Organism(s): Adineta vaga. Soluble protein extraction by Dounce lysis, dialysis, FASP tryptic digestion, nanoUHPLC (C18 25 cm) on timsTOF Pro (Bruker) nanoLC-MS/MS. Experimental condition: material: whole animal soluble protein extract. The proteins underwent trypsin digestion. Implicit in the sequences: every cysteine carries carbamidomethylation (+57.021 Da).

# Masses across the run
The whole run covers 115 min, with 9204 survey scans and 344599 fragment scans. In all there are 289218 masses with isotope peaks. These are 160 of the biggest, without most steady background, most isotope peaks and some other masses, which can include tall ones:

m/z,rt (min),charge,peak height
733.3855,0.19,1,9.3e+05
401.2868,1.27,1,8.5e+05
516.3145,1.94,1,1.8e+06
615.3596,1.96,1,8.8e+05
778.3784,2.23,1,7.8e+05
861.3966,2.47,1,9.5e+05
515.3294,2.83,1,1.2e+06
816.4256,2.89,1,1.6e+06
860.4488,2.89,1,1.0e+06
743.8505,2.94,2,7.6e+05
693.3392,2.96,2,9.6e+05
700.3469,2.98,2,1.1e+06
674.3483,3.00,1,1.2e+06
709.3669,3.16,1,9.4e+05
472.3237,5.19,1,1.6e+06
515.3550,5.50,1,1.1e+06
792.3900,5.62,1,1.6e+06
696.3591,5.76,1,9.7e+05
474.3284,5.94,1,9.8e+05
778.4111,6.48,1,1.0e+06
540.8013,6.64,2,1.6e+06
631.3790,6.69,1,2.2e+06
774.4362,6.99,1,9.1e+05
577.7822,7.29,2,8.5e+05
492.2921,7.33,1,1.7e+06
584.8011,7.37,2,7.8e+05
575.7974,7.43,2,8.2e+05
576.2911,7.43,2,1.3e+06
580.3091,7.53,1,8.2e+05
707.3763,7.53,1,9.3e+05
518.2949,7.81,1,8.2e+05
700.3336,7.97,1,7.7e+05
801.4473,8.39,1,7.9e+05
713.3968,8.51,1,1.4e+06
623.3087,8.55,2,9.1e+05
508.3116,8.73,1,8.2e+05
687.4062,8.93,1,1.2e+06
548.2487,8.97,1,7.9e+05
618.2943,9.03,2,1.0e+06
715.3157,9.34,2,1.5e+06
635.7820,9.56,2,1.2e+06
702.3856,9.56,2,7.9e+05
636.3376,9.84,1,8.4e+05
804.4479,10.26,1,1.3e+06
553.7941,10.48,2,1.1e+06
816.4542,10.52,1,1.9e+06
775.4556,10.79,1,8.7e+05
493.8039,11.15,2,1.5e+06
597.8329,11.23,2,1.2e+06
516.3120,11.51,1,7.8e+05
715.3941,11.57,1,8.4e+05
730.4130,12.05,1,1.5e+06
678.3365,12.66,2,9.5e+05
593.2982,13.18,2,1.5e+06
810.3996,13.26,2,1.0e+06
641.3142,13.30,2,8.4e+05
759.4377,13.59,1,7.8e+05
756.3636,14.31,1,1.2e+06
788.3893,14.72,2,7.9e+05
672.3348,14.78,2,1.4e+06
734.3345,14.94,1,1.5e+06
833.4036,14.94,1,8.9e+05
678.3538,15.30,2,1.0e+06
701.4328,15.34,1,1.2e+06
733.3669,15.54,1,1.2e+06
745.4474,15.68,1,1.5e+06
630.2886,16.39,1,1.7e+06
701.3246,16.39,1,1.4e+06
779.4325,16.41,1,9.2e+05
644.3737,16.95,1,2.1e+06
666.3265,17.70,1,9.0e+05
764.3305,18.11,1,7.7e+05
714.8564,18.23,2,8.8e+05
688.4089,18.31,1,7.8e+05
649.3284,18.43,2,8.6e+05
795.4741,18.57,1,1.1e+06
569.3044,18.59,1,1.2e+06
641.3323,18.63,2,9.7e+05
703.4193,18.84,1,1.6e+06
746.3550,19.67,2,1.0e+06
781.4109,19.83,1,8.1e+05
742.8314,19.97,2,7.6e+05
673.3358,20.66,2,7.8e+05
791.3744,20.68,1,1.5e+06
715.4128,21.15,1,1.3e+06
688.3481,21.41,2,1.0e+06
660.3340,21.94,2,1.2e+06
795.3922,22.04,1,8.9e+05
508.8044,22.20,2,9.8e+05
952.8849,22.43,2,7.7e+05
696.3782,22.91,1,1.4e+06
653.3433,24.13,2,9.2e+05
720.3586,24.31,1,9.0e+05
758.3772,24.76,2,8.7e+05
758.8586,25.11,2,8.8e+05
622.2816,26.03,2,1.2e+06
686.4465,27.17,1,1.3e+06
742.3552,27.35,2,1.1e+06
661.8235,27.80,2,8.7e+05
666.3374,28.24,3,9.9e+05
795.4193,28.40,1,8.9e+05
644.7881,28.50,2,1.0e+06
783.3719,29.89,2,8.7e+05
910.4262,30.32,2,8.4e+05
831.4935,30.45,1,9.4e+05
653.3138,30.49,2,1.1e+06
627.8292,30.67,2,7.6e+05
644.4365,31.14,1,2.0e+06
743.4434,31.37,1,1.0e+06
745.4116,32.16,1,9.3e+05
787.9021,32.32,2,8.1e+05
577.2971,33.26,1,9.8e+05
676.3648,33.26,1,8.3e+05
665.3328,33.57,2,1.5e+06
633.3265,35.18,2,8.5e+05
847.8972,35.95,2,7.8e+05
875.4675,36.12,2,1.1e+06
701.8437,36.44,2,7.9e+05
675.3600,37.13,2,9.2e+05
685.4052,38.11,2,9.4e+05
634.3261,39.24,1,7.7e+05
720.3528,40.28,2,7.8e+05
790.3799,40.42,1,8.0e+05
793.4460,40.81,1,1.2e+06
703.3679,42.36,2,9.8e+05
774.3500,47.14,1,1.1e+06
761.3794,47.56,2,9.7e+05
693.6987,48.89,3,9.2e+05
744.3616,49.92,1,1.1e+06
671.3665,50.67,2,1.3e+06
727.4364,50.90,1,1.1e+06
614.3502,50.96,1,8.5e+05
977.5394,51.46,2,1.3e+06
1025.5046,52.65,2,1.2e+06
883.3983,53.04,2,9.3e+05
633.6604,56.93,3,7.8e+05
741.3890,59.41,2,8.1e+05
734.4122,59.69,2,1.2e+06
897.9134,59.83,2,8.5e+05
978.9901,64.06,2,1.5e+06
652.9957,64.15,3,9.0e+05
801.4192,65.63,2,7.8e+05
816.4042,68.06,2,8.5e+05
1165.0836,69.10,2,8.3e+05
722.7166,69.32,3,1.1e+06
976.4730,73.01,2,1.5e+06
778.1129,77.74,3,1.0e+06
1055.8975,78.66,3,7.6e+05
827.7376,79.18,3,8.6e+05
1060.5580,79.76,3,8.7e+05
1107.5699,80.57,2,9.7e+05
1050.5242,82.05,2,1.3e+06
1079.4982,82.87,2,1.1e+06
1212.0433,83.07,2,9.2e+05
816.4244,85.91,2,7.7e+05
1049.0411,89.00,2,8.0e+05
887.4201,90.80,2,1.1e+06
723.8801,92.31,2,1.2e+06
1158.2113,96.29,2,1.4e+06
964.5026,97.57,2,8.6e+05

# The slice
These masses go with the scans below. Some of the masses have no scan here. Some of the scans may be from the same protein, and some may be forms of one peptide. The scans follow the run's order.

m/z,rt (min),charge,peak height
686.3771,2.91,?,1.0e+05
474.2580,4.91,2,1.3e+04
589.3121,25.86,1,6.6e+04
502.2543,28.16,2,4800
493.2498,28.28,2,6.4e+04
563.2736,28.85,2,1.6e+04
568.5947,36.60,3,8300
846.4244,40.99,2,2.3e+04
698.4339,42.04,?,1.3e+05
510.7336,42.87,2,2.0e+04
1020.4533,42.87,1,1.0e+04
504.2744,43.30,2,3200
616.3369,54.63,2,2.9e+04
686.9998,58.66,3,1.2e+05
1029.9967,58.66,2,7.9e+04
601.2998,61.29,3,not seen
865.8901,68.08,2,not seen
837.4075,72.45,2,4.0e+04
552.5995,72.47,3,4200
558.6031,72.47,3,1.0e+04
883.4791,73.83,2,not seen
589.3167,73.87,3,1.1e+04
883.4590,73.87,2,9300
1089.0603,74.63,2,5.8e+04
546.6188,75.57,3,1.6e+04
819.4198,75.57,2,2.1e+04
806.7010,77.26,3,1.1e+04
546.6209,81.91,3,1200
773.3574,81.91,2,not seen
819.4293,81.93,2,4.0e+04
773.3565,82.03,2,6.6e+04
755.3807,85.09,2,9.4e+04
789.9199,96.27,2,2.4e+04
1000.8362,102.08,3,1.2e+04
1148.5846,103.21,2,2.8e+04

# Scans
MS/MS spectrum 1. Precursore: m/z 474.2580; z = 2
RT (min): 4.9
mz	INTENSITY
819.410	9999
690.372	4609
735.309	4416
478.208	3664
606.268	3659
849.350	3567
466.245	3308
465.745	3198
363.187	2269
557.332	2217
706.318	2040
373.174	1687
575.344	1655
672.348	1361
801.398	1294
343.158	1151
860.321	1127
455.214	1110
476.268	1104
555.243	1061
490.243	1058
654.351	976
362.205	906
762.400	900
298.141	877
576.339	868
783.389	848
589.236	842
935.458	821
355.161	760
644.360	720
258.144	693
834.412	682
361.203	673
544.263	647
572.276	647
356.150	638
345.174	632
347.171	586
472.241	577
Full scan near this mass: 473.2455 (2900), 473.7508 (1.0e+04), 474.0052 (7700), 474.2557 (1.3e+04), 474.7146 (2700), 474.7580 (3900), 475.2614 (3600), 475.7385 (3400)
Best candidate: KEDVLSEK
Assignment confidence: 0.99
Alternative assignments: none
Peak assignments:
258.14,b2+
345.17,a3+
355.16,b3-H2O+
356.15,b3-NH3+
363.19,y3+
373.17,b3+
455.21,b4-NH3+
465.75,parent-NH3++
466.25,parent-NH3++ M+1
472.24,b4+
476.27,y4+
557.33,y5-H2O+
575.34,y5+
644.36,a6+
654.35,b6-H2O+
672.35,b6+
690.37,y6+
783.39,b7-H2O+
801.40,b7+
819.41,y7+

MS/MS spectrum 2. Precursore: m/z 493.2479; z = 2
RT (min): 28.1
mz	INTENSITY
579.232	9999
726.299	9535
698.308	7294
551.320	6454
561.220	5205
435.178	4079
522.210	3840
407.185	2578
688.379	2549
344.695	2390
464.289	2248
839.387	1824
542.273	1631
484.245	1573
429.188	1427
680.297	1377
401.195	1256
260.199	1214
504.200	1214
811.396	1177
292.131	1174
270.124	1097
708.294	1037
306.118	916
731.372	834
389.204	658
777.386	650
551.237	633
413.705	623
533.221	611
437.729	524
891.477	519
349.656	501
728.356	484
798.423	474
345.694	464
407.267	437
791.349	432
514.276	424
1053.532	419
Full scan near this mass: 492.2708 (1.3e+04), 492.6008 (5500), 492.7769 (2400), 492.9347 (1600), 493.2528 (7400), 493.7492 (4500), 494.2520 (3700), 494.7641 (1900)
Best candidate: [Glu->pyro-Glu]-EWHSGFLK
Assignment confidence: 0.90
Alternative assignments: none
Peak assignments:
260.20,y2+
270.12,a2+
292.13,internal-SGF
344.70,y6++
407.19,a3+
407.27,y3+
429.19,internal-HSGF
435.18,b3+
437.73,y7++
464.29,y4+
484.25,parent-H2O++
504.20,b4-H2O+
522.21,b4+
551.24,a5+
551.32,y5+
561.22,b5-H2O+
579.23,b5+
688.38,y6+
698.31,a6+
708.29,b6-H2O+
726.30,b6+
811.40,a7+
839.39,b7+

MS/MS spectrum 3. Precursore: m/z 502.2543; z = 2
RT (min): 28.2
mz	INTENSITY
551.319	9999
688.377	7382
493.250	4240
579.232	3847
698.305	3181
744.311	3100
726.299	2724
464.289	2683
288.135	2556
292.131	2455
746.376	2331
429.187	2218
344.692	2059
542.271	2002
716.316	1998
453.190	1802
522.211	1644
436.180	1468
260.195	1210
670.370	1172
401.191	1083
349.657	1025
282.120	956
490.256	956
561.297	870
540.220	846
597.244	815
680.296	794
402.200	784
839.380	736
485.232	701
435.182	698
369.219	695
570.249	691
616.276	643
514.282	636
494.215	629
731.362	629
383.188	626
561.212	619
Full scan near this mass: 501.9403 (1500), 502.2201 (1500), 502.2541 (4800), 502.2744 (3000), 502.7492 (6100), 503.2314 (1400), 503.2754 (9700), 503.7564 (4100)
Relative to scan 2, the neutral mass is about 18.01 Da heavier. Recurring here: that scan's y2+, y4+, y5+, y6+ and y6++. Moved by the same mass: that scan's b3+ to 453.19, b4+ to 540.22, b5+ to 597.24, b6+ to 744.31.
Best candidate: EWHSGFLK
Assignment confidence: 0.99
Alternative assignments: none
Peak assignments:
260.20,y2+
282.12,internal-HSG
288.14,a2+
292.13,internal-SGF
344.69,y6++
429.19,internal-HSGF
435.18,b3-H2O+
453.19,b3+
464.29,y4+
493.25,parent-H2O++
522.21,b4-H2O+
540.22,b4+
551.32,y5+
579.23,b5-H2O+
597.24,b5+
670.37,y6-H2O+
688.38,y6+
716.32,a6+
726.30,b6-H2O+
744.31,b6+
839.38,b7-H2O+

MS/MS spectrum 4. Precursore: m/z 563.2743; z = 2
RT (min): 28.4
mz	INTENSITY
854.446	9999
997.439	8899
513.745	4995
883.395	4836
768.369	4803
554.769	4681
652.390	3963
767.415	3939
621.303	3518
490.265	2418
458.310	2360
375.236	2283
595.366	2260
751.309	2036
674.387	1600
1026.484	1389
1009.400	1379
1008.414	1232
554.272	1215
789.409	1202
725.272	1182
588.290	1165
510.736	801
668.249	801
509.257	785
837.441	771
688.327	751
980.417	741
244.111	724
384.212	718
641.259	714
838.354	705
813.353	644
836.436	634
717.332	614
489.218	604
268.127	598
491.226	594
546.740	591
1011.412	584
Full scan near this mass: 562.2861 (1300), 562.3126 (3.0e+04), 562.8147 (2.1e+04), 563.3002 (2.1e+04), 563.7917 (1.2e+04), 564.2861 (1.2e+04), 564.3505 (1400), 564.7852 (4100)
Best candidate: KNDFMDISR
Assignment confidence: 0.99
Alternative assignments: none
Peak assignments:
375.24,y3+
490.27,y4+
554.27,parent-H2O++
621.30,y5+
751.31,b6+
768.37,y6+
883.40,y7+
980.42,y8-NH3+
997.44,y8+

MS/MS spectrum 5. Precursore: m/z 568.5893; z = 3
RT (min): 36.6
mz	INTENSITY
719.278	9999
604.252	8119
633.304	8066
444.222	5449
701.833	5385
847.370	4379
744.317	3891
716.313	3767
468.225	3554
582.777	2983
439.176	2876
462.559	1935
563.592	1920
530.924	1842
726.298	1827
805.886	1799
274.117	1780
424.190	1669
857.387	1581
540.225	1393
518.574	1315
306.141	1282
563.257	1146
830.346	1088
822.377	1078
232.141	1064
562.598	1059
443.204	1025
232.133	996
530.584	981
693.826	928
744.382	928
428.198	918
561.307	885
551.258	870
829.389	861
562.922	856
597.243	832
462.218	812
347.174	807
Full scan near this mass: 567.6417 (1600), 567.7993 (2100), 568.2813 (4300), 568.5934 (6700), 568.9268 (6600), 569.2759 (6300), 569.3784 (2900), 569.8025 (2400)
Relative to scan 3, this peptide measures about 700.25 Da heavier. The peaks in common include scan 3's b4+, b5+ and b6+.
Best candidate: EWHSGFLKDCPS[Formyl]GR
Assignment confidence: 0.85
Alternative assignments: none
Peak assignments:
232.14,y2+
424.19,y7++
444.22,y4+
540.23,b4+
562.92,parent-NH3+++
563.26,parent-NH3+++ M+1
563.59,parent-NH3+++ M+2
582.78,y10++
597.24,b5+
604.25,y5+
716.31,a6+
719.28,y6+
726.30,b6-H2O+
744.32,b6+
830.35,y7-NH3+
847.37,y7+
857.39,b7+

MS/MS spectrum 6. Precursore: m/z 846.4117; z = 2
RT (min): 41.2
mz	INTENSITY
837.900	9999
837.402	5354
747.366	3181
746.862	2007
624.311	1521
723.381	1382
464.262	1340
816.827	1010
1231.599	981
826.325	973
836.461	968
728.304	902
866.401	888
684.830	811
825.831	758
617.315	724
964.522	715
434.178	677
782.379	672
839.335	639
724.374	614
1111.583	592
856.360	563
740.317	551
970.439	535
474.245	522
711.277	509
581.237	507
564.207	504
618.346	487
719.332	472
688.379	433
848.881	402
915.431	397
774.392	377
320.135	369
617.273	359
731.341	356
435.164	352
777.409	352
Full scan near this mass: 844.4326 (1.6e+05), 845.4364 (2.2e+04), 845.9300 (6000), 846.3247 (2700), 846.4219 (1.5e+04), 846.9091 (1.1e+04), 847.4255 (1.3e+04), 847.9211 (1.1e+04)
Best candidate: QAHDEFQIVAQSYR
Assignment confidence: 0.99
Alternative assignments: none
Peak assignments:
320.14,b3-NH3+
434.18,b4-H2O+
435.16,b4-NH3+
474.25,y8-NH3++
564.21,b5-NH3+
581.24,b5+
624.31,y5+
711.28,b6-NH3+
723.38,y6+
728.30,b6+
746.86,y12++
747.37,y12++ M+1
782.38,y13++
836.46,y7+
837.40,parent-H2O++
837.90,parent-NH3++
839.34,b7-NH3+
856.36,b7+
964.52,y8+
1111.58,y9+

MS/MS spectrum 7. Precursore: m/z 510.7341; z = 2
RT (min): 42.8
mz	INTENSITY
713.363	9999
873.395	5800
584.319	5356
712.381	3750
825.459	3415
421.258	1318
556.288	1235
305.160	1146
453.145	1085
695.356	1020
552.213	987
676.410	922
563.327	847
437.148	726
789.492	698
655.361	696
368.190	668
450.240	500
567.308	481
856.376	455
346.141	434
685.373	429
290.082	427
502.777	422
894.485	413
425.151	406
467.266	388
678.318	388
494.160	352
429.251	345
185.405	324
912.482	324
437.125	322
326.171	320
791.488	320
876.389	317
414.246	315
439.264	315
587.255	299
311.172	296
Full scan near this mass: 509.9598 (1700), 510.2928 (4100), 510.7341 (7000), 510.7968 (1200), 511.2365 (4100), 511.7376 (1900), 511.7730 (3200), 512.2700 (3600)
Best candidate: FCEYVFR
Assignment confidence: 0.98
Alternative assignments: none
Peak assignments:
290.08,internal-CE
305.16,y2-NH3+
421.26,y3+
437.15,b3+
453.15,internal-CEY
552.21,internal-CEYV
584.32,y4+
695.36,y5-H2O+
713.36,y5+
856.38,y6-NH3+
873.40,y6+

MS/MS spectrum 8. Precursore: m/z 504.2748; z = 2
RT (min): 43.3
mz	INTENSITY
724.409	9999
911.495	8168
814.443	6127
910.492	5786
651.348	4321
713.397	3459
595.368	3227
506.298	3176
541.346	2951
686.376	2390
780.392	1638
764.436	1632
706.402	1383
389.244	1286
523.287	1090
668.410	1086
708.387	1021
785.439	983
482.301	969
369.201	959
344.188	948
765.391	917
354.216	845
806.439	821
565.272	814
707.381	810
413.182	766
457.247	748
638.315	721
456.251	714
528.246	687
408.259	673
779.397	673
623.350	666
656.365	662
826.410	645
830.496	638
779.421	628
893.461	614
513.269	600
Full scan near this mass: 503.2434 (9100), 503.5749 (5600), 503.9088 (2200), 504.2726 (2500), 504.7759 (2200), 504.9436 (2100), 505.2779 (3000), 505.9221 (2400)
Best candidate: unassigned

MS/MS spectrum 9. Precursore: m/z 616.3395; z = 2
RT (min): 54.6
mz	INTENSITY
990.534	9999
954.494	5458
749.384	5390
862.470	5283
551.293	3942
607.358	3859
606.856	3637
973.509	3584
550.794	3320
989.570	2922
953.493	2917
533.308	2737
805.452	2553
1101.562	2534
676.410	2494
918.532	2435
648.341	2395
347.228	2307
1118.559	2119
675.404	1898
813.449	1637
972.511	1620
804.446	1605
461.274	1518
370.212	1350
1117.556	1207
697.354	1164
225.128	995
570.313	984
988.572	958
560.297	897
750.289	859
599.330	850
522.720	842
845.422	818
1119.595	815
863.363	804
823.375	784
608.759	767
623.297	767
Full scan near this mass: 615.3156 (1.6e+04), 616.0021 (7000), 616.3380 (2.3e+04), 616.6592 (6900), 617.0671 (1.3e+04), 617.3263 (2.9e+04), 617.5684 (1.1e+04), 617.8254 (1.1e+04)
Best candidate: IQQLTDWSLK
Assignment confidence: 0.99
Alternative assignments: none
Peak assignments:
225.13,b2-NH3+
347.23,y3+
370.21,b3+
533.31,y4+
550.79,y9-H2O++
551.29,y9-NH3++
648.34,y5+
749.38,y6+
862.47,y7+
972.51,y8-H2O+
973.51,y8-NH3+
990.53,y8+
1101.56,y9-NH3+
Likely interfering peptide: QLALETINLSK (2+, m/z 615.36): y4+ 461.27, y6+ 675.40, y7+ 804.45, y9+ 988.57

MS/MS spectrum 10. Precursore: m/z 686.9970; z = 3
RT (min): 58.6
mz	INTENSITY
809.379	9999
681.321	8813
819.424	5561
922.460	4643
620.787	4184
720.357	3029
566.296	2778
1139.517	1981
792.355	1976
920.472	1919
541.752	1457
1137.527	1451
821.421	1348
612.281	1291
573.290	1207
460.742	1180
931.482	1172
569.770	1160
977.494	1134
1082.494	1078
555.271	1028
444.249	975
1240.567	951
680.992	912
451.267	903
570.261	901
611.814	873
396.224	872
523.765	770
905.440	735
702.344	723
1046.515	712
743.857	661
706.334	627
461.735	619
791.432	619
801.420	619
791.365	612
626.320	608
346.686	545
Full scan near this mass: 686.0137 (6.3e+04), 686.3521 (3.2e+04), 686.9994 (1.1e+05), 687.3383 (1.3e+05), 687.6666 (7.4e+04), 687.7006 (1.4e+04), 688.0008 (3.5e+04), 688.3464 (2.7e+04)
Best candidate: LSKDEFVTGCLQDDYLR
Assignment confidence: 0.99
Alternative assignments: none
Peak assignments:
444.25,b4+
451.27,y3+
460.74,b8++
461.74,y7++
541.75,y8++
555.27,b5-H2O+
566.30,y4+
570.26,y9++
573.29,b5+
620.79,y10++
680.99,parent-H2O+++
681.32,y5+
702.34,b6-H2O+
720.36,b6+
743.86,y12++
791.37,y6-H2O+
791.43,a7+
792.36,y6-NH3+
801.42,b7-H2O+
809.38,y6+
819.42,b7+
905.44,y7-NH3+
920.47,b8+
922.46,y7+
977.49,b9+
1082.49,y8+
1137.53,b10+
1139.52,y9+
1240.57,y10+

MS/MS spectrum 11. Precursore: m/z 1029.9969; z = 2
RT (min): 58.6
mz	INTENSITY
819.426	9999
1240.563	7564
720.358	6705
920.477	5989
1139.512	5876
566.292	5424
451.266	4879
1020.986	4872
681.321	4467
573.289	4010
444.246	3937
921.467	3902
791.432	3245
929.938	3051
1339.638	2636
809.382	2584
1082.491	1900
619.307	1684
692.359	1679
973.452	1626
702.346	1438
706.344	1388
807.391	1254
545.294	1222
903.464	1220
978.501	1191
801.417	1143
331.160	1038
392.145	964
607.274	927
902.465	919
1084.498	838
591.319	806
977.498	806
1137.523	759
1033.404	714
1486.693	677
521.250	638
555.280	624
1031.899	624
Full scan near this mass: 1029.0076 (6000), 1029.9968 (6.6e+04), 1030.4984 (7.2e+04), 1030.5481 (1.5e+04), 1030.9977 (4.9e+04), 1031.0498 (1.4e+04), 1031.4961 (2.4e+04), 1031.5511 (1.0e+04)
The same neutral mass as scan 10, at another charge and at about the same time. Shared peaks include scan 10's b10+, y3+, y4+, y5+, y6+, y8+, y9+ and y10+.
Best candidate: LSKDEFVTGCLQDDYLR
Assignment confidence: 0.99
Alternative assignments: none
Peak assignments:
331.16,internal-SKD
392.15,internal-DEF
444.25,b4+
451.27,y3+
545.29,a5+
555.28,b5-H2O+
566.29,y4+
573.29,b5+
681.32,y5+
692.36,a6+
702.35,b6-H2O+
720.36,b6+
791.43,a7+
801.42,b7-H2O+
809.38,y6+
819.43,b7+
902.47,b8-H2O+
920.48,b8+
929.94,y15++
973.45,y16++
977.50,b9+
1020.99,parent-H2O++
1082.49,y8+
1137.52,b10+
1139.51,y9+
1240.56,y10+
1339.64,y11+
1486.69,y12+

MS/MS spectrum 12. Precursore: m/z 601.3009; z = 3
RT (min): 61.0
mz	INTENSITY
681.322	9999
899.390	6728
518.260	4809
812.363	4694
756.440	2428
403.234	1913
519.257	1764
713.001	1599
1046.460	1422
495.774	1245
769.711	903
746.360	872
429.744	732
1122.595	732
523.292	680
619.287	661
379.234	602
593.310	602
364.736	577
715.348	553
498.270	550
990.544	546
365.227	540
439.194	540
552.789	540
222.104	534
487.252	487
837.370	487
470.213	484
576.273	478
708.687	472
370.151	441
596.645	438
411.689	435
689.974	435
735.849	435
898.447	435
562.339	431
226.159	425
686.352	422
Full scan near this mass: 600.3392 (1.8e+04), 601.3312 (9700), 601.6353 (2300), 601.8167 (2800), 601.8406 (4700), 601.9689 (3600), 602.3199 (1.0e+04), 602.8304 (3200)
Best candidate: KKLEWAFSMYDIDR
Assignment confidence: 0.90
Alternative assignments: none
Peak assignments:
403.23,y3+
487.25,b8-NH3++
495.77,b8++
518.26,y4+
552.79,b9-NH3++
681.32,y5+
756.44,b6+
812.36,y6+
899.39,y7+
990.54,b8+
1046.46,y8+

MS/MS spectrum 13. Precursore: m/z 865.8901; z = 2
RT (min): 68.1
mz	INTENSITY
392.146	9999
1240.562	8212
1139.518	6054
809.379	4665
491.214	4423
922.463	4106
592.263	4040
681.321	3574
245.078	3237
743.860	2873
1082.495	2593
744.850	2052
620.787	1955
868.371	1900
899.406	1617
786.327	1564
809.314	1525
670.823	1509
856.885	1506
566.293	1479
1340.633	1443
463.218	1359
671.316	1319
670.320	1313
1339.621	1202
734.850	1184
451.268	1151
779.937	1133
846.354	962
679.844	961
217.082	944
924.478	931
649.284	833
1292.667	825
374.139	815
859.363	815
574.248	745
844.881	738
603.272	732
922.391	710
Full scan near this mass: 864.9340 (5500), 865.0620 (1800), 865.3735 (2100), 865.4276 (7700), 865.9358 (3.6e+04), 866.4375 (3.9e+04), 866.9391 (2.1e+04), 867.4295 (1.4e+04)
Compared with scan 10, the neutral mass is about 328.20 Da lighter. Shared peaks include scan 10's y5+, y6+, y7+, y8+, y9+, y10+, y10++ and y12++. Moved by the same mass: scan 10's b5+ to 245.08 (b2+ here), b6+ to 392.15 (b3+ here), b7+ to 491.21 (b4+ here), b8+ to 592.26 (b5+ here), b9+ to 649.28 (b6+ here).
Best candidate: DEFVTGCLQDDYLR
Assignment confidence: 0.99
Alternative assignments: none
Peak assignments:
217.08,a2+
245.08,b2+
374.14,b3-H2O+
392.15,b3+
451.27,y3+
463.22,a4+
491.21,b4+
566.29,y4+
574.25,b5-H2O+
592.26,b5+
620.79,y10++
649.28,b6+
670.32,y11++
670.82,y11++ M+1
681.32,y5+
734.85,y12-H2O++
743.86,y12++
809.31,b7+
809.38,y6+
856.89,parent-H2O++
922.39,b8+
922.46,y7+
1082.50,y8+
1139.52,y9+
1240.56,y10+
1339.62,y11+
1340.63,y11+ M+1

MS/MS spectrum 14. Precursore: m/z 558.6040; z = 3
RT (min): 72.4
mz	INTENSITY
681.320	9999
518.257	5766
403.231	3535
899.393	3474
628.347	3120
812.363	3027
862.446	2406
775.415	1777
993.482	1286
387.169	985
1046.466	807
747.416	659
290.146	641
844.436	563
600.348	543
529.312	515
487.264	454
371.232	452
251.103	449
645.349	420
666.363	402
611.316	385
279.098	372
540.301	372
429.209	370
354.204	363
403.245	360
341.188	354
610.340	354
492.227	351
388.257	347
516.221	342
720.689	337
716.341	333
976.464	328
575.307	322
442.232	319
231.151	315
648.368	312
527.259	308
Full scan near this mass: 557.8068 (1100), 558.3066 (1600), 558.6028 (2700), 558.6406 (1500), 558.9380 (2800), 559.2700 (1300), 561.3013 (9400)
Compared with scan 12, the neutral mass is about 128.09 Da lighter. The peaks in common include that scan's y3+, y4+, y5+, y6+, y7+ and y8+. Moved by the same mass: scan 12's b6+ to 628.35 (b5+ here), b8+ to 862.45 (b7+ here).
Best candidate: KLEWAFSMYDIDR
Assignment confidence: 0.99
Alternative assignments: none
Peak assignments:
251.10,internal-YD-CO
279.10,internal-YD
290.15,y2+
354.20,b3-NH3+
371.23,b3+
387.17,internal-EWA
403.23,y3+
492.23,internal-WAFS
518.26,y4+
600.35,a5+
610.34,b5-H2O+
611.32,b5-NH3+
628.35,b5+
681.32,y5+
747.42,a6+
775.42,b6+
812.36,y6+
844.44,b7-H2O+
862.45,b7+
899.39,y7+
976.46,b8-NH3+
993.48,b8+
1046.47,y8+

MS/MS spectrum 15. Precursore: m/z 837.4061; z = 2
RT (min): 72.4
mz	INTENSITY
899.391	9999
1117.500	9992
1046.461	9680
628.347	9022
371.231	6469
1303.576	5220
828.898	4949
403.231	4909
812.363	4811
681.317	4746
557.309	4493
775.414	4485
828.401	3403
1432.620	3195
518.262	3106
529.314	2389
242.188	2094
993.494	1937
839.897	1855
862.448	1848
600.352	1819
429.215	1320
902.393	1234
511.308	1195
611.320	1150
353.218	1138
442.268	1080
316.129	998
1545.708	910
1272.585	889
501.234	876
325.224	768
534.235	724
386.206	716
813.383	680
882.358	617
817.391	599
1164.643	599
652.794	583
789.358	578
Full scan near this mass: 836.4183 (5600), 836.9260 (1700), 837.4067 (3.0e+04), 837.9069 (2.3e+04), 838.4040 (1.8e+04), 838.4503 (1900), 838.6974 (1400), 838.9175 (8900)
The same neutral mass as scan 14, at another charge and at about the same time. The peaks in common include scan 14's b7+, b8+, y3+, y4+, y5+, y6+, y7+ and y8+.
Best candidate: KLEWAFSMYDIDR
Assignment confidence: 0.99
Alternative assignments: none
Peak assignments:
242.19,b2+
316.13,internal-EW
353.22,b3-H2O+
371.23,b3+
386.21,y3-NH3+
403.23,y3+
429.22,internal-LEW
501.23,y4-NH3+
518.26,y4+
529.31,a4+
534.24,internal-EWAF
557.31,b4+
600.35,a5+
611.32,b5-NH3+
628.35,b5+
681.32,y5+
775.41,b6+
812.36,y6+
828.40,parent-H2O++
828.90,parent-NH3++
862.45,b7+
882.36,y7-NH3+
899.39,y7+
993.49,b8+
1046.46,y8+
1117.50,y9+
1303.58,y10+
1432.62,y11+
1545.71,y12+

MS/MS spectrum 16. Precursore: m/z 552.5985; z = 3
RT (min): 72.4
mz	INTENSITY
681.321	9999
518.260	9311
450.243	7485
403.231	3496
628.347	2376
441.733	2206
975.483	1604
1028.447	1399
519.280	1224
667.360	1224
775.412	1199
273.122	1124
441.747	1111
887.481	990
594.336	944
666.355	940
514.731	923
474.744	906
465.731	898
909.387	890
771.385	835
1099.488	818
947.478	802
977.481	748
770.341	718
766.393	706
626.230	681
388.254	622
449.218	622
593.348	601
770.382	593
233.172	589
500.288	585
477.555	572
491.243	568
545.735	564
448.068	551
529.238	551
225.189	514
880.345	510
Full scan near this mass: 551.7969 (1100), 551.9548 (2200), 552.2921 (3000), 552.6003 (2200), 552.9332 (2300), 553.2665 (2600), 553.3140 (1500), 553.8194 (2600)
Relative to scan 14, the neutral mass is about 18.02 Da lighter. Recurring here: scan 14's b5+, b6+, y3+, y4+ and y5+. Shifted by that mass: that scan's b8+ to 975.48, y8+ to 1028.45.
Best candidate: KLEWAFS[Dehydrated]MYDIDR
Assignment confidence: 0.85
Alternative assignments: none
Peak assignments:
273.12,y2-NH3+
403.23,y3+
514.73,y8++
518.26,y4+
628.35,b5+
681.32,y5+
775.41,b6+
947.48,a8+
975.48,b8+
1028.45,y8+
1099.49,y9+

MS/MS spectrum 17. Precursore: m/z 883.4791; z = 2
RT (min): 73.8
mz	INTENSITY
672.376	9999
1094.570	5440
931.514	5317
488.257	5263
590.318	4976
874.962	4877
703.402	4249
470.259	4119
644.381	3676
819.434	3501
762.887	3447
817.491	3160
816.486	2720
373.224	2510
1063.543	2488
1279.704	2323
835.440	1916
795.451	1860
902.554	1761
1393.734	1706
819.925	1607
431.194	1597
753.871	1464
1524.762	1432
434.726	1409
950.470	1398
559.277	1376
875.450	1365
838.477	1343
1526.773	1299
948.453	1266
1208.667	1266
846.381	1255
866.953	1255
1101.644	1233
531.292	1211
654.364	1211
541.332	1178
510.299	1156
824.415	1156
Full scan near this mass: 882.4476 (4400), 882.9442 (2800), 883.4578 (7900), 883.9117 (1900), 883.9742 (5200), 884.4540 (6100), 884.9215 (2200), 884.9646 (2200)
Best candidate: KIMDAIYDLLGEEKK
Assignment confidence: 0.99
Alternative assignments: none
Peak assignments:
373.22,b3+
488.26,b4+
590.32,y5+
644.38,a6+
654.36,b6-H2O+
672.38,b6+
703.40,y6+
753.87,y13-H2O++
762.89,y13++
816.49,y7+
819.43,y14++
835.44,b7+
874.96,parent-NH3++
931.51,y8+
950.47,b8+
1063.54,b9+
1094.57,y9+
1393.73,y12+
1524.76,y13+

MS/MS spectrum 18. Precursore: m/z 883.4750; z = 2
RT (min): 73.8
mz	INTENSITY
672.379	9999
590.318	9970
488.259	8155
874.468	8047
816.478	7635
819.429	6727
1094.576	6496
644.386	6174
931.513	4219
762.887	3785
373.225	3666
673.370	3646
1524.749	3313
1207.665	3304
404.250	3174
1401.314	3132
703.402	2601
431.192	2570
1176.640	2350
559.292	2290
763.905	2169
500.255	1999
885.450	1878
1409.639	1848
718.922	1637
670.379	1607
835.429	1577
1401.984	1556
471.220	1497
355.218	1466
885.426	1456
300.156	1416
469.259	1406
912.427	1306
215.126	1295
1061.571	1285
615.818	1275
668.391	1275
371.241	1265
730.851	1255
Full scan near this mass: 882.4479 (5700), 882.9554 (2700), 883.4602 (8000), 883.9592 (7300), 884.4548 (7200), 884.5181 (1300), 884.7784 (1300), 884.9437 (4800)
The same precursor as scan 17 and at about the same time. The peaks in common include that scan's y5+, y6+, y7+, y8+, y9+, y13+, y13++ and y14++.
Best candidate: KIMDAIYDLLGEEKK
Assignment confidence: 0.99
Alternative assignments: none
Peak assignments:
300.16,internal-DAI
355.22,b3-H2O+
373.23,b3+
404.25,y3+
488.26,b4+
559.29,b5+
590.32,y5+
644.39,a6+
672.38,b6+
703.40,y6+
762.89,y13++
816.48,y7+
819.43,y14++
835.43,b7+
874.47,parent-H2O++
931.51,y8+
1094.58,y9+
1176.64,b10+
1207.67,y10+
1524.75,y13+

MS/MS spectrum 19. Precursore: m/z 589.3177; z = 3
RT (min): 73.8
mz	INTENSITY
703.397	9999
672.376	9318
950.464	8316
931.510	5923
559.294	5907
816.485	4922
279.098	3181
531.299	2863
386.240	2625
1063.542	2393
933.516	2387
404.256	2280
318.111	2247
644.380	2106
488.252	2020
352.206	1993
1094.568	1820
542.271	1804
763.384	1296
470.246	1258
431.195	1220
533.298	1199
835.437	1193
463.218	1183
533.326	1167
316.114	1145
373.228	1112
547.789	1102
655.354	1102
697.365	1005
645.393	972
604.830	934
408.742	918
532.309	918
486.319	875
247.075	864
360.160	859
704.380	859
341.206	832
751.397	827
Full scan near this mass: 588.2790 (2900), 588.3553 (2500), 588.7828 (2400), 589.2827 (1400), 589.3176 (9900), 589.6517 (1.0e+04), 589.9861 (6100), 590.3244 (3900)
The same neutral mass as scan 18, at another charge and at about the same time. Recurring here: scan 18's b5+, b6+, b7+, y3+, y6+, y7+, y8+ and y9+.
Best candidate: KIMDAIYDLLGEEKK
Assignment confidence: 0.99
Alternative assignments: none
Peak assignments:
247.08,internal-MD
279.10,internal-YD
316.11,internal-GEE
318.11,internal-MDA
352.21,y6++
360.16,internal-IMD
373.23,b3+
386.24,y3-H2O+
404.26,y3+
408.74,y7++
431.20,internal-IMDA
463.22,internal-DAIY
470.25,b4-H2O+
488.25,b4+
531.30,a5+
533.30,y4+
542.27,b5-NH3+
547.79,y9++
559.29,b5+
644.38,a6+
655.35,b6-NH3+
672.38,b6+
697.37,y12++
703.40,y6+
816.49,y7+
835.44,b7+
931.51,y8+
950.46,b8+
1063.54,b9+
1094.57,y9+

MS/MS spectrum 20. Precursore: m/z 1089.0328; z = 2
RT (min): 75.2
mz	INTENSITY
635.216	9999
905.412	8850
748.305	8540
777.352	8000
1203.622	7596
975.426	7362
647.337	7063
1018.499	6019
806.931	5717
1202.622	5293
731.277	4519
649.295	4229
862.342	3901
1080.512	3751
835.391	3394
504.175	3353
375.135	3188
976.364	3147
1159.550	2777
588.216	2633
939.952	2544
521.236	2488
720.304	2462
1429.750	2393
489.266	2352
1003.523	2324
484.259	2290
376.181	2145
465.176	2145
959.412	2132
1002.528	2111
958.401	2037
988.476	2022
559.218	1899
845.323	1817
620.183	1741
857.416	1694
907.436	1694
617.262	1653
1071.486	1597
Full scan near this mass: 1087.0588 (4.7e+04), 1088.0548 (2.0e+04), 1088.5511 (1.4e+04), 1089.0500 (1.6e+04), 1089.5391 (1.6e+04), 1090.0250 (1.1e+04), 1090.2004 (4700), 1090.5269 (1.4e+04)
Best candidate: unassigned

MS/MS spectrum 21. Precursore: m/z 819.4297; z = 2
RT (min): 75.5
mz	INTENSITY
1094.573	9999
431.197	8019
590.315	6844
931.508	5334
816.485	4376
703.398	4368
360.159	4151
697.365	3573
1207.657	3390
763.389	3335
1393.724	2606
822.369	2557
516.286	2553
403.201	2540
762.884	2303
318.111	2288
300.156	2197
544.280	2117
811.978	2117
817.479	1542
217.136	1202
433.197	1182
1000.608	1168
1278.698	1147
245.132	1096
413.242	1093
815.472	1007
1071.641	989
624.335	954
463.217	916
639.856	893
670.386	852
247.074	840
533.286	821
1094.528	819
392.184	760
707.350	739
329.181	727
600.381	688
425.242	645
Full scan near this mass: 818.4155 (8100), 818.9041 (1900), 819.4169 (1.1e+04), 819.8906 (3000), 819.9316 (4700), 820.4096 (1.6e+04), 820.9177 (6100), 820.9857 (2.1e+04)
Compared with scan 19, this peptide measures about 128.09 Da lighter. Recurring here: that scan's y6+, y7+, y8+, y9+ and y12++. Moved by the same mass: scan 19's b4+ to 360.16 (b3+ here), b5+ to 431.20 (b4+ here), b6+ to 544.28 (b5+ here), b7+ to 707.35 (b6+ here), b8+ to 822.37 (b7+ here).
Best candidate: IMDAIYDLLGEEKK
Assignment confidence: 0.99
Alternative assignments: none
Peak assignments:
217.14,a2+
245.13,b2+
247.07,internal-MD
300.16,internal-DAI
318.11,internal-MDA
360.16,b3+
392.18,internal-IYD
403.20,a4+
413.24,internal-LLGE
431.20,b4+
463.22,internal-DAIY
516.29,a5+
544.28,b5+
590.32,y5+
639.86,y11++
697.37,y12++
703.40,y6+
707.35,b6+
762.88,y13++
763.39,y13++ M+1
816.49,y7+
822.37,b7+
931.51,y8+
1094.57,y9+
1207.66,y10+
1278.70,y11+
1393.72,y12+

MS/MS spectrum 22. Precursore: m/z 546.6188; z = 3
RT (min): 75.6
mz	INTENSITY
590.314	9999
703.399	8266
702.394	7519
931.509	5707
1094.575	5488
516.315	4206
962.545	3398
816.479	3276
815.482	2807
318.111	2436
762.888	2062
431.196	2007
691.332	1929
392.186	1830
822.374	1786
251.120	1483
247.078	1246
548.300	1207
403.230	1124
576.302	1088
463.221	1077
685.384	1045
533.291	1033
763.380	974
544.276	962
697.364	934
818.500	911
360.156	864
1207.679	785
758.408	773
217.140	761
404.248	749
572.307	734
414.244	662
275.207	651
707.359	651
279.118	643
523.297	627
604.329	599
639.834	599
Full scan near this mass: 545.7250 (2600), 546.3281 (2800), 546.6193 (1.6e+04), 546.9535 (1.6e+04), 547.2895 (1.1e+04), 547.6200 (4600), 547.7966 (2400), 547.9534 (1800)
Same neutral mass as scan 21, at another charge and at about the same time. Recurring here: that scan's y5+, y6+, y7+, y8+, y9+, y10+, y12++ and y13++.
Best candidate: IMDAIYDLLGEEKK
Assignment confidence: 0.99
Alternative assignments: none
Peak assignments:
217.14,a2+
275.21,y2+
318.11,internal-MDA
360.16,b3+
404.25,y3+
431.20,b4+
463.22,internal-DAIY
533.29,y4+
544.28,b5+
572.31,y5-H2O+
590.31,y5+
604.33,y10++
685.38,y6-H2O+
697.36,y12++
703.40,y6+
762.89,y13++
816.48,y7+
822.37,b7+
931.51,y8+
1094.58,y9+
1207.68,y10+
Likely interfering peptide: MFIWLVER (2+, m/z 547.30): b2+ 279.12, y3+ 403.23, y4+ 516.32, y5+ 702.39, y6+ 815.48, y7+ 962.55

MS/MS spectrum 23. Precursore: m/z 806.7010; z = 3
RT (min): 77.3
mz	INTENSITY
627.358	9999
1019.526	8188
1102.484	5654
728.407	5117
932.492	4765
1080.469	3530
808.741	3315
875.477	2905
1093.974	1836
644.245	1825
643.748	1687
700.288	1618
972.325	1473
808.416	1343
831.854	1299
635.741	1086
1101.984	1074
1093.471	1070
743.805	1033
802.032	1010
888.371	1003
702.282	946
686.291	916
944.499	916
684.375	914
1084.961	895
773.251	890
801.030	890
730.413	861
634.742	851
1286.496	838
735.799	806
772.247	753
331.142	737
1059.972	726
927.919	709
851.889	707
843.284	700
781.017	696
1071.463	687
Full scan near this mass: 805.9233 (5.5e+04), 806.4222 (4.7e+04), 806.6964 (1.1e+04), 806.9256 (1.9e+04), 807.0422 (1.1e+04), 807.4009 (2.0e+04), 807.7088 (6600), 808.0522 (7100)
Best candidate: TLSDSDVSELSNLSGFTPQQVR + a calcium ion in place of two protons (+37.947 Da) (site open)
Assignment confidence: 0.40
Alternative assignments: none
Peak assignments:
627.36,y5+
728.41,y6+
801.03,parent-NH3+++
875.48,y7+
932.49,y8+
1019.53,y9+
1093.47,y20-H2O++
1093.97,y20-NH3++
1102.48,y20++
1286.50,b12+

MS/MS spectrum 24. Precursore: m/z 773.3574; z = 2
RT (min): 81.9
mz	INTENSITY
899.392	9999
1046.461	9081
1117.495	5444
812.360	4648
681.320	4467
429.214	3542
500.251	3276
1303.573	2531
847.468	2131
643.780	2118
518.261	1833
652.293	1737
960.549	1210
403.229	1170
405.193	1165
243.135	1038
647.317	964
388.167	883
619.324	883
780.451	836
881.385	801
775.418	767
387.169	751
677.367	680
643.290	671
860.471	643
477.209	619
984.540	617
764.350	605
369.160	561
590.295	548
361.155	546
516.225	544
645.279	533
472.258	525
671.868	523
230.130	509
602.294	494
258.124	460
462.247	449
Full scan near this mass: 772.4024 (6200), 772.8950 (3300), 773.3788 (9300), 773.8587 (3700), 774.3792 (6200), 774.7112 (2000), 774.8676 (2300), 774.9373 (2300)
Relative to scan 14, this peptide measures about 128.09 Da lighter. The peaks in common include that scan's y3+, y4+, y5+, y6+, y7+ and y8+. Shifted by that mass: scan 14's b3+ to 243.14 (b2+ here), b5+ to 500.25 (b4+ here), b6+ to 647.32 (b5+ here).
Best candidate: LEWAFSMYDIDR
Assignment confidence: 0.99
Alternative assignments: none
Peak assignments:
230.13,internal-WA-CO
243.14,b2+
258.12,internal-WA
387.17,internal-EWA
403.23,y3+
405.19,internal-WAF
429.21,b3+
472.26,a4+
500.25,b4+
518.26,y4+
619.32,a5+
643.29,y10-H2O++
643.78,y10-NH3++
647.32,b5+
652.29,y10++
681.32,y5+
764.35,parent-H2O++
812.36,y6+
881.39,y7-H2O+
899.39,y7+
1046.46,y8+
1117.50,y9+
1303.57,y10+

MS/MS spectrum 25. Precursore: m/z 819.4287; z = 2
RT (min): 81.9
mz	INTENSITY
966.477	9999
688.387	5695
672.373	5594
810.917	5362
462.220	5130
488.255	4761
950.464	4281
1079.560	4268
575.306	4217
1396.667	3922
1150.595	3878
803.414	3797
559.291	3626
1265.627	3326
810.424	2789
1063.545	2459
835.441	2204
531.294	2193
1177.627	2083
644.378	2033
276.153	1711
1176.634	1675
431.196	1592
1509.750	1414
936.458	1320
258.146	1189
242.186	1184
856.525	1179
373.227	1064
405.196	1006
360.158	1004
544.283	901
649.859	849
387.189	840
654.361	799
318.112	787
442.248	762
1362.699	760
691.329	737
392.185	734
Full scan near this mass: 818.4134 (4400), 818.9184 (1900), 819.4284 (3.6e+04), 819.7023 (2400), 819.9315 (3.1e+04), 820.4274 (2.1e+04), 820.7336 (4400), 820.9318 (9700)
Relative to scan 19, this peptide measures about 128.09 Da lighter. The peaks in common include that scan's b3+, b4+, b5+, b6+, b7+, b8+ and b9+. Shifted by that mass: that scan's y6+ to 575.31 (y5+ here), y7+ to 688.39 (y6+ here), y8+ to 803.41 (y7+ here), y9+ to 966.48 (y8+ here).
Best candidate: KIMDAIYDLLGEEK
Assignment confidence: 0.99
Alternative assignments: none
Peak assignments:
242.19,b2+
258.15,y2-H2O+
276.15,y2+
318.11,internal-MDA
360.16,internal-IMD
373.23,b3+
387.19,y3-H2O+
405.20,y3+
431.20,internal-IMDA
462.22,y4+
488.26,b4+
531.29,a5+
559.29,b5+
575.31,y5+
644.38,a6+
654.36,b6-H2O+
672.37,b6+
688.39,y6+
803.41,y7+
810.42,parent-H2O++
810.92,parent-NH3++
835.44,b7+
950.46,b8+
966.48,y8+
1063.55,b9+
1079.56,y9+
1150.60,y10+
1176.63,b10+
1177.63,b10+ M+1
1265.63,y11+
1362.70,b12+
1396.67,y12+
1509.75,y13+

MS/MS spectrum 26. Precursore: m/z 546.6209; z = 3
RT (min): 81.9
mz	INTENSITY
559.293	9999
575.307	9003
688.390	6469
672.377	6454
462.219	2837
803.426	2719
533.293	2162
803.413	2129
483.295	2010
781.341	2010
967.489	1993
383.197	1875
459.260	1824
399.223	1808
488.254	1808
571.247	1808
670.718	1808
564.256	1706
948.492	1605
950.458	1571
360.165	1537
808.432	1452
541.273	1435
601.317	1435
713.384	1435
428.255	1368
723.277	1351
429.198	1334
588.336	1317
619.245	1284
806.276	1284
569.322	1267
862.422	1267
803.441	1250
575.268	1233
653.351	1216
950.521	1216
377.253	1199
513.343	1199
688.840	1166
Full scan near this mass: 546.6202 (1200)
The same neutral mass as scan 25, at another charge and at about the same time. The peaks in common include that scan's b4+, b5+, b6+, b8+, y4+, y5+, y6+ and y7+.
Best candidate: KIMDAIYDLLGEEK
Assignment confidence: 0.99
Alternative assignments: none
Peak assignments:
399.22,internal-DLLG
429.20,internal-LGEE
462.22,y4+
488.25,b4+
541.27,b5-H2O+
559.29,b5+
575.31,y5+
672.38,b6+
688.39,y6+
803.41,y7+
950.46,b8+

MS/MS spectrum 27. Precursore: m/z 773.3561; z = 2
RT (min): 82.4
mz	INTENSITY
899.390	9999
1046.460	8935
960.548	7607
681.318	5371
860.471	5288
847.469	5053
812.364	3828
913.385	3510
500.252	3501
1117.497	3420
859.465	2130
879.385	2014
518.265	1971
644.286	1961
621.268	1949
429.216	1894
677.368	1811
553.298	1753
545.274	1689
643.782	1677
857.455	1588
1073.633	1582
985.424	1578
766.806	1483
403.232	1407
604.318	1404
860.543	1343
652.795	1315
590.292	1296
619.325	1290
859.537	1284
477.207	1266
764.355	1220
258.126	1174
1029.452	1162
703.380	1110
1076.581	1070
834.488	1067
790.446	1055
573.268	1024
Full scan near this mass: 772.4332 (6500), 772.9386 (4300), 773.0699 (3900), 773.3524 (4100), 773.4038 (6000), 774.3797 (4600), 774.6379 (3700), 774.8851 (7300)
Same precursor as scan 24 and at about the same time. Shared peaks include scan 24's b4+, y3+, y4+, y5+, y6+, y7+, y8+ and y9+.
Best candidate: LEWAFSMYDIDR
Assignment confidence: 0.99
Alternative assignments: none
Peak assignments:
258.13,internal-WA
403.23,y3+
429.22,b3+
500.25,b4+
518.27,y4+
643.78,y10-NH3++
644.29,y10-NH3++ M+1
681.32,y5+
764.36,parent-H2O++
812.36,y6+
899.39,y7+
1029.45,y8-NH3+
1046.46,y8+
1117.50,y9+

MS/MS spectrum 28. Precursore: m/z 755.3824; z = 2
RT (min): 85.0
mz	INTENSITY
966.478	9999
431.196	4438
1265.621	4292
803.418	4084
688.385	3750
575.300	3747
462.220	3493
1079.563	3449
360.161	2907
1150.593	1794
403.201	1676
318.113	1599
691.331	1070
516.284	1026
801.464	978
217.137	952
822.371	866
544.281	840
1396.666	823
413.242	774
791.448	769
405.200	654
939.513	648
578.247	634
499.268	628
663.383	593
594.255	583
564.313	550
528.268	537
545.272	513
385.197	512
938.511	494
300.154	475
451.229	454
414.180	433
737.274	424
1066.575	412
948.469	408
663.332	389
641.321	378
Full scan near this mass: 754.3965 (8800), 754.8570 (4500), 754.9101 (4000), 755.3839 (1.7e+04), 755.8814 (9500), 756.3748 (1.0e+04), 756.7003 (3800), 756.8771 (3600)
Compared with scan 22, this peptide measures about 128.08 Da lighter. Shared peaks include scan 22's b3+, b4+, b5+ and b7+. Shifted by that mass: that scan's y4+ to 405.20 (y3+ here), y5+ to 462.22 (y4+ here), y6+ to 575.30 (y5+ here), y7+ to 688.39 (y6+ here), y8+ to 803.42 (y7+ here).
Best candidate: IMDAIYDLLGEEK
Assignment confidence: 0.99
Alternative assignments: none
Peak assignments:
217.14,a2+
300.15,internal-DAI
318.11,internal-MDA
360.16,b3+
403.20,a4+
405.20,y3+
413.24,internal-LLGE
431.20,b4+
462.22,y4+
516.28,a5+
544.28,b5+
575.30,y5+
688.39,y6+
803.42,y7+
822.37,b7+
948.47,y8-H2O+
966.48,y8+
1079.56,y9+
1150.59,y10+
1265.62,y11+
1396.67,y12+

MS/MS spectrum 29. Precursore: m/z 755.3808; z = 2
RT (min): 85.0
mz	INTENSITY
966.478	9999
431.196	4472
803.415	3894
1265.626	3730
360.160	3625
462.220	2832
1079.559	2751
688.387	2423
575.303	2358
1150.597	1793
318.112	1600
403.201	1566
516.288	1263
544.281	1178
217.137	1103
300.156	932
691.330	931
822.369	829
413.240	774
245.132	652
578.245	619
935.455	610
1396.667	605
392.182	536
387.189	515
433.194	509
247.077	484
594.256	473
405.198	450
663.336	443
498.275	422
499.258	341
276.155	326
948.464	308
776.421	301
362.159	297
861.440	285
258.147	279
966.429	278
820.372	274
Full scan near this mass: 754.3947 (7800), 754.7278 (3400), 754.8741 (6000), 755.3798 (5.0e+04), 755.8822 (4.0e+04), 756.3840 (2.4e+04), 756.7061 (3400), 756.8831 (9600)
Same precursor as scan 28 and at about the same time. Shared peaks include scan 28's y5+, y6+, y7+, y8+, y9+, y10+, y11+ and y12+.
Best candidate: IMDAIYDLLGEEK
Assignment confidence: 0.99
Alternative assignments: none
Peak assignments:
217.14,a2+
245.13,b2+
247.08,internal-MD
258.15,y2-H2O+
276.16,y2+
300.16,internal-DAI
318.11,internal-MDA
360.16,b3+
387.19,y3-H2O+
392.18,internal-IYD
403.20,a4+
405.20,y3+
413.24,internal-LLGE
431.20,b4+
462.22,y4+
516.29,a5+
544.28,b5+
575.30,y5+
688.39,y6+
803.42,y7+
822.37,b7+
935.46,b8+
948.46,y8-H2O+
966.48,y8+
1079.56,y9+
1150.60,y10+
1265.63,y11+
1396.67,y12+

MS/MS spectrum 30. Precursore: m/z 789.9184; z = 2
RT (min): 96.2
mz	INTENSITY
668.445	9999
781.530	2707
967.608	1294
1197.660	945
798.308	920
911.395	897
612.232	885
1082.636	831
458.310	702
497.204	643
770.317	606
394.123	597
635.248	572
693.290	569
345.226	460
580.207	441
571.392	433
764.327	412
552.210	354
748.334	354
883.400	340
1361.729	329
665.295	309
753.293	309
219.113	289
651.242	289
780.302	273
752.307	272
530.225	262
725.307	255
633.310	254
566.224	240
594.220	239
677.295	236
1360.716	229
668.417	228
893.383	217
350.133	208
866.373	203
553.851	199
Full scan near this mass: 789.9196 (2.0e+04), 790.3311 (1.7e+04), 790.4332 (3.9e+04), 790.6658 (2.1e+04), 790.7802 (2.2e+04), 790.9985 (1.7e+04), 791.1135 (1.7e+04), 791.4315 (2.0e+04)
Best candidate: LANCM[Oxidation]PAHPLLGIR
Assignment confidence: 0.65
Alternative assignments: none
Peak assignments:
345.23,y3+
458.31,y4+
571.39,y5+
668.45,y6+
883.40,a8+
893.38,b8-H2O+
911.40,b8+

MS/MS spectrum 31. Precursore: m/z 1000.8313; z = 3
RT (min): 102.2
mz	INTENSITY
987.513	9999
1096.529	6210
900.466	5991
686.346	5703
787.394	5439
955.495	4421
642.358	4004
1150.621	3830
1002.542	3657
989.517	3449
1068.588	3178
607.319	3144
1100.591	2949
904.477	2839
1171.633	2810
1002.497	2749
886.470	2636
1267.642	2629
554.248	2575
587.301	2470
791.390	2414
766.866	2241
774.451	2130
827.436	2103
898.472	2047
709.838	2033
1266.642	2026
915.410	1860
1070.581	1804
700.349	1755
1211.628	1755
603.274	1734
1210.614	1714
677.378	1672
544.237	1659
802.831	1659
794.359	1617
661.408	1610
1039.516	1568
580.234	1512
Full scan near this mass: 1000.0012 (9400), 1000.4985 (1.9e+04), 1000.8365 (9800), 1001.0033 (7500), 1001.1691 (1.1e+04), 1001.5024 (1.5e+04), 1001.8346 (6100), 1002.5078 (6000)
Best candidate: TFDTDGSGNIDFGEFLIAISITAQQDPK
Assignment confidence: 0.90
Alternative assignments: none
Peak assignments:
580.23,b5+
686.35,y6+
787.39,y7+
900.47,y8+
987.51,y9+
1100.59,y10+
1171.63,y11+

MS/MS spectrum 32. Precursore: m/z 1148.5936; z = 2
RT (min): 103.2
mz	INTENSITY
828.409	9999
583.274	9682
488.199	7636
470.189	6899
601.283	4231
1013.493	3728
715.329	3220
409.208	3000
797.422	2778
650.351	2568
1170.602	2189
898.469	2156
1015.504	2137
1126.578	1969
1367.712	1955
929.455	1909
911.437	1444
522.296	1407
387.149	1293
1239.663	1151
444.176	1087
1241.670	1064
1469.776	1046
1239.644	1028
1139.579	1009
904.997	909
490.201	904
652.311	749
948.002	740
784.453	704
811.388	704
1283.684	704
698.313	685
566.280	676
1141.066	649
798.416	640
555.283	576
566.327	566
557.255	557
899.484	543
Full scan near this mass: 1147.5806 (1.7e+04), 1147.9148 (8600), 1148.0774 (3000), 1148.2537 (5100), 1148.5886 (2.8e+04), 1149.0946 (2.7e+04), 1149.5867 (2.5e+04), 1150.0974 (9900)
Best candidate: [Acetyl]-SEQTINITQLLDTFQLFDK
Assignment confidence: 0.99
Alternative assignments: none
Peak assignments:
387.15,b3+
409.21,y3+
470.19,b4-H2O+
488.20,b4+
522.30,y4+
555.28,y9-NH3++
583.27,b5-H2O+
601.28,b5+
650.35,y5+
715.33,b6+
797.42,y6+
811.39,b7-NH3+
828.41,b7+
898.47,y7+
905.00,y15++
929.46,b8+
1013.49,y8+
1126.58,y9+
1139.58,parent-H2O++
1170.60,b10+
1239.66,y10+
1283.68,b11+
1367.71,y11+

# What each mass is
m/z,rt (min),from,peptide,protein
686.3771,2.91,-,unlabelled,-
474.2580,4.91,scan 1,KEDVLSEK,Tumor suppressor candidate 3 (A0A814DHC6)
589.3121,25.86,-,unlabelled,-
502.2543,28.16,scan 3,EWHSGFLK,EF-hand domain-containing protein (A0A815GY26)
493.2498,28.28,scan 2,[Glu->pyro-Glu]-EWHSGFLK,EF-hand domain-containing protein (A0A815GY26)
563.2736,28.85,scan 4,KNDFMDISR,Tumor suppressor candidate 3 (A0A814DHC6)
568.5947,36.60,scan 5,EWHSGFLKDCPS[Formyl]GR,EF-hand domain-containing protein (A0A815GY26)
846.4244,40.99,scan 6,QAHDEFQIVAQSYR,Tumor suppressor candidate 3 (A0A814DHC6)
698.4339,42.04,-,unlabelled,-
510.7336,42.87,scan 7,FCEYVFR,EF-hand domain-containing protein (A0A815GY26)
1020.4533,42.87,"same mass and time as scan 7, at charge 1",FCEYVFR,EF-hand domain-containing protein (A0A815GY26)
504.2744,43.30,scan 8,unlabelled,-
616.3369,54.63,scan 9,IQQLTDWSLK,Tumor suppressor candidate 3 (A0A814DHC6)
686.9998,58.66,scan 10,LSKDEFVTGCLQDDYLR,EF-hand domain-containing protein (A0A815GY26)
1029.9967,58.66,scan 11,LSKDEFVTGCLQDDYLR,EF-hand domain-containing protein (A0A815GY26)
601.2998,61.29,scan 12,KKLEWAFSMYDIDR,EF-hand domain-containing protein (A0A815GY26)
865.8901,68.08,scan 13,DEFVTGCLQDDYLR,EF-hand domain-containing protein (A0A815GY26)
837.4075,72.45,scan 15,KLEWAFSMYDIDR,EF-hand domain-containing protein (A0A815GY26)
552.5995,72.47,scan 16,KLEWAFS[Dehydrated]MYDIDR,EF-hand domain-containing protein (A0A815GY26)
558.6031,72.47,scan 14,KLEWAFSMYDIDR,EF-hand domain-containing protein (A0A815GY26)
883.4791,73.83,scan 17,KIMDAIYDLLGEEKK,EF-hand domain-containing protein (A0A815GY26)
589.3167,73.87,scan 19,KIMDAIYDLLGEEKK,EF-hand domain-containing protein (A0A815GY26)
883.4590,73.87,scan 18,KIMDAIYDLLGEEKK,EF-hand domain-containing protein (A0A815GY26)
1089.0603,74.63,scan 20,unlabelled,-
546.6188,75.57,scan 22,IMDAIYDLLGEEKK,EF-hand domain-containing protein (A0A815GY26)
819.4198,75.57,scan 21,IMDAIYDLLGEEKK,EF-hand domain-containing protein (A0A815GY26)
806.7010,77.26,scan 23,"TLSDSDVSELSNLSGFTPQQVR plus a calcium ion in place of two protons (+37.947 Da), site not determined (only a guess)","EF-hand domain-containing protein (A0A815GY26), if the peptide is right"
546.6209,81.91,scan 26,KIMDAIYDLLGEEK,EF-hand domain-containing protein (A0A815GY26)
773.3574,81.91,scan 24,LEWAFSMYDIDR,EF-hand domain-containing protein (A0A815GY26)
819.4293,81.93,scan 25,KIMDAIYDLLGEEK,EF-hand domain-containing protein (A0A815GY26)
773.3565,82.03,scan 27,LEWAFSMYDIDR,EF-hand domain-containing protein (A0A815GY26)
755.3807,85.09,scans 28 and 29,IMDAIYDLLGEEK,EF-hand domain-containing protein (A0A815GY26)
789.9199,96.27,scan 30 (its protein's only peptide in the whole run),LANCM[Oxidation]PAHPLLGIR (uncertain),"PKS/mFAS DH domain-containing protein (A0A814SRD9), if the peptide is right (rests on one peptide)"
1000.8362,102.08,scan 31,TFDTDGSGNIDFGEFLIAISITAQQDPK,EF-hand domain-containing protein (A0A815GY26)
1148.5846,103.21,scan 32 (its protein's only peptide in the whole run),[Acetyl]-SEQTINITQLLDTFQLFDK,EF-hand domain-containing protein (A0A818N3U6) (rests on one peptide)

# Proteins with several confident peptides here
- Scans 1, 4, 6 and 9: 4 peptides of Tumor suppressor candidate 3 (EDS130_LOCUS12500, A0A814DHC6, Adineta ricciae). These scans cover residues 21-38, 80-93 and 138-146 of its 324 residues.
- Scans 2, 3, 5, 7, 10, 11, 12, 13, 14, 15, 16, 17, 18, 19, 21, 22, 24, 25, 26, 27, 28, 29 and 31: 13 peptides of EF-hand domain-containing protein (BJG266_LOCUS30950, A0A815GY26, Adineta steineri). These scans cover residues 35-48, 70-118, 129-143 and 167-183 of its 191 residues. Scan 23 may belong here too.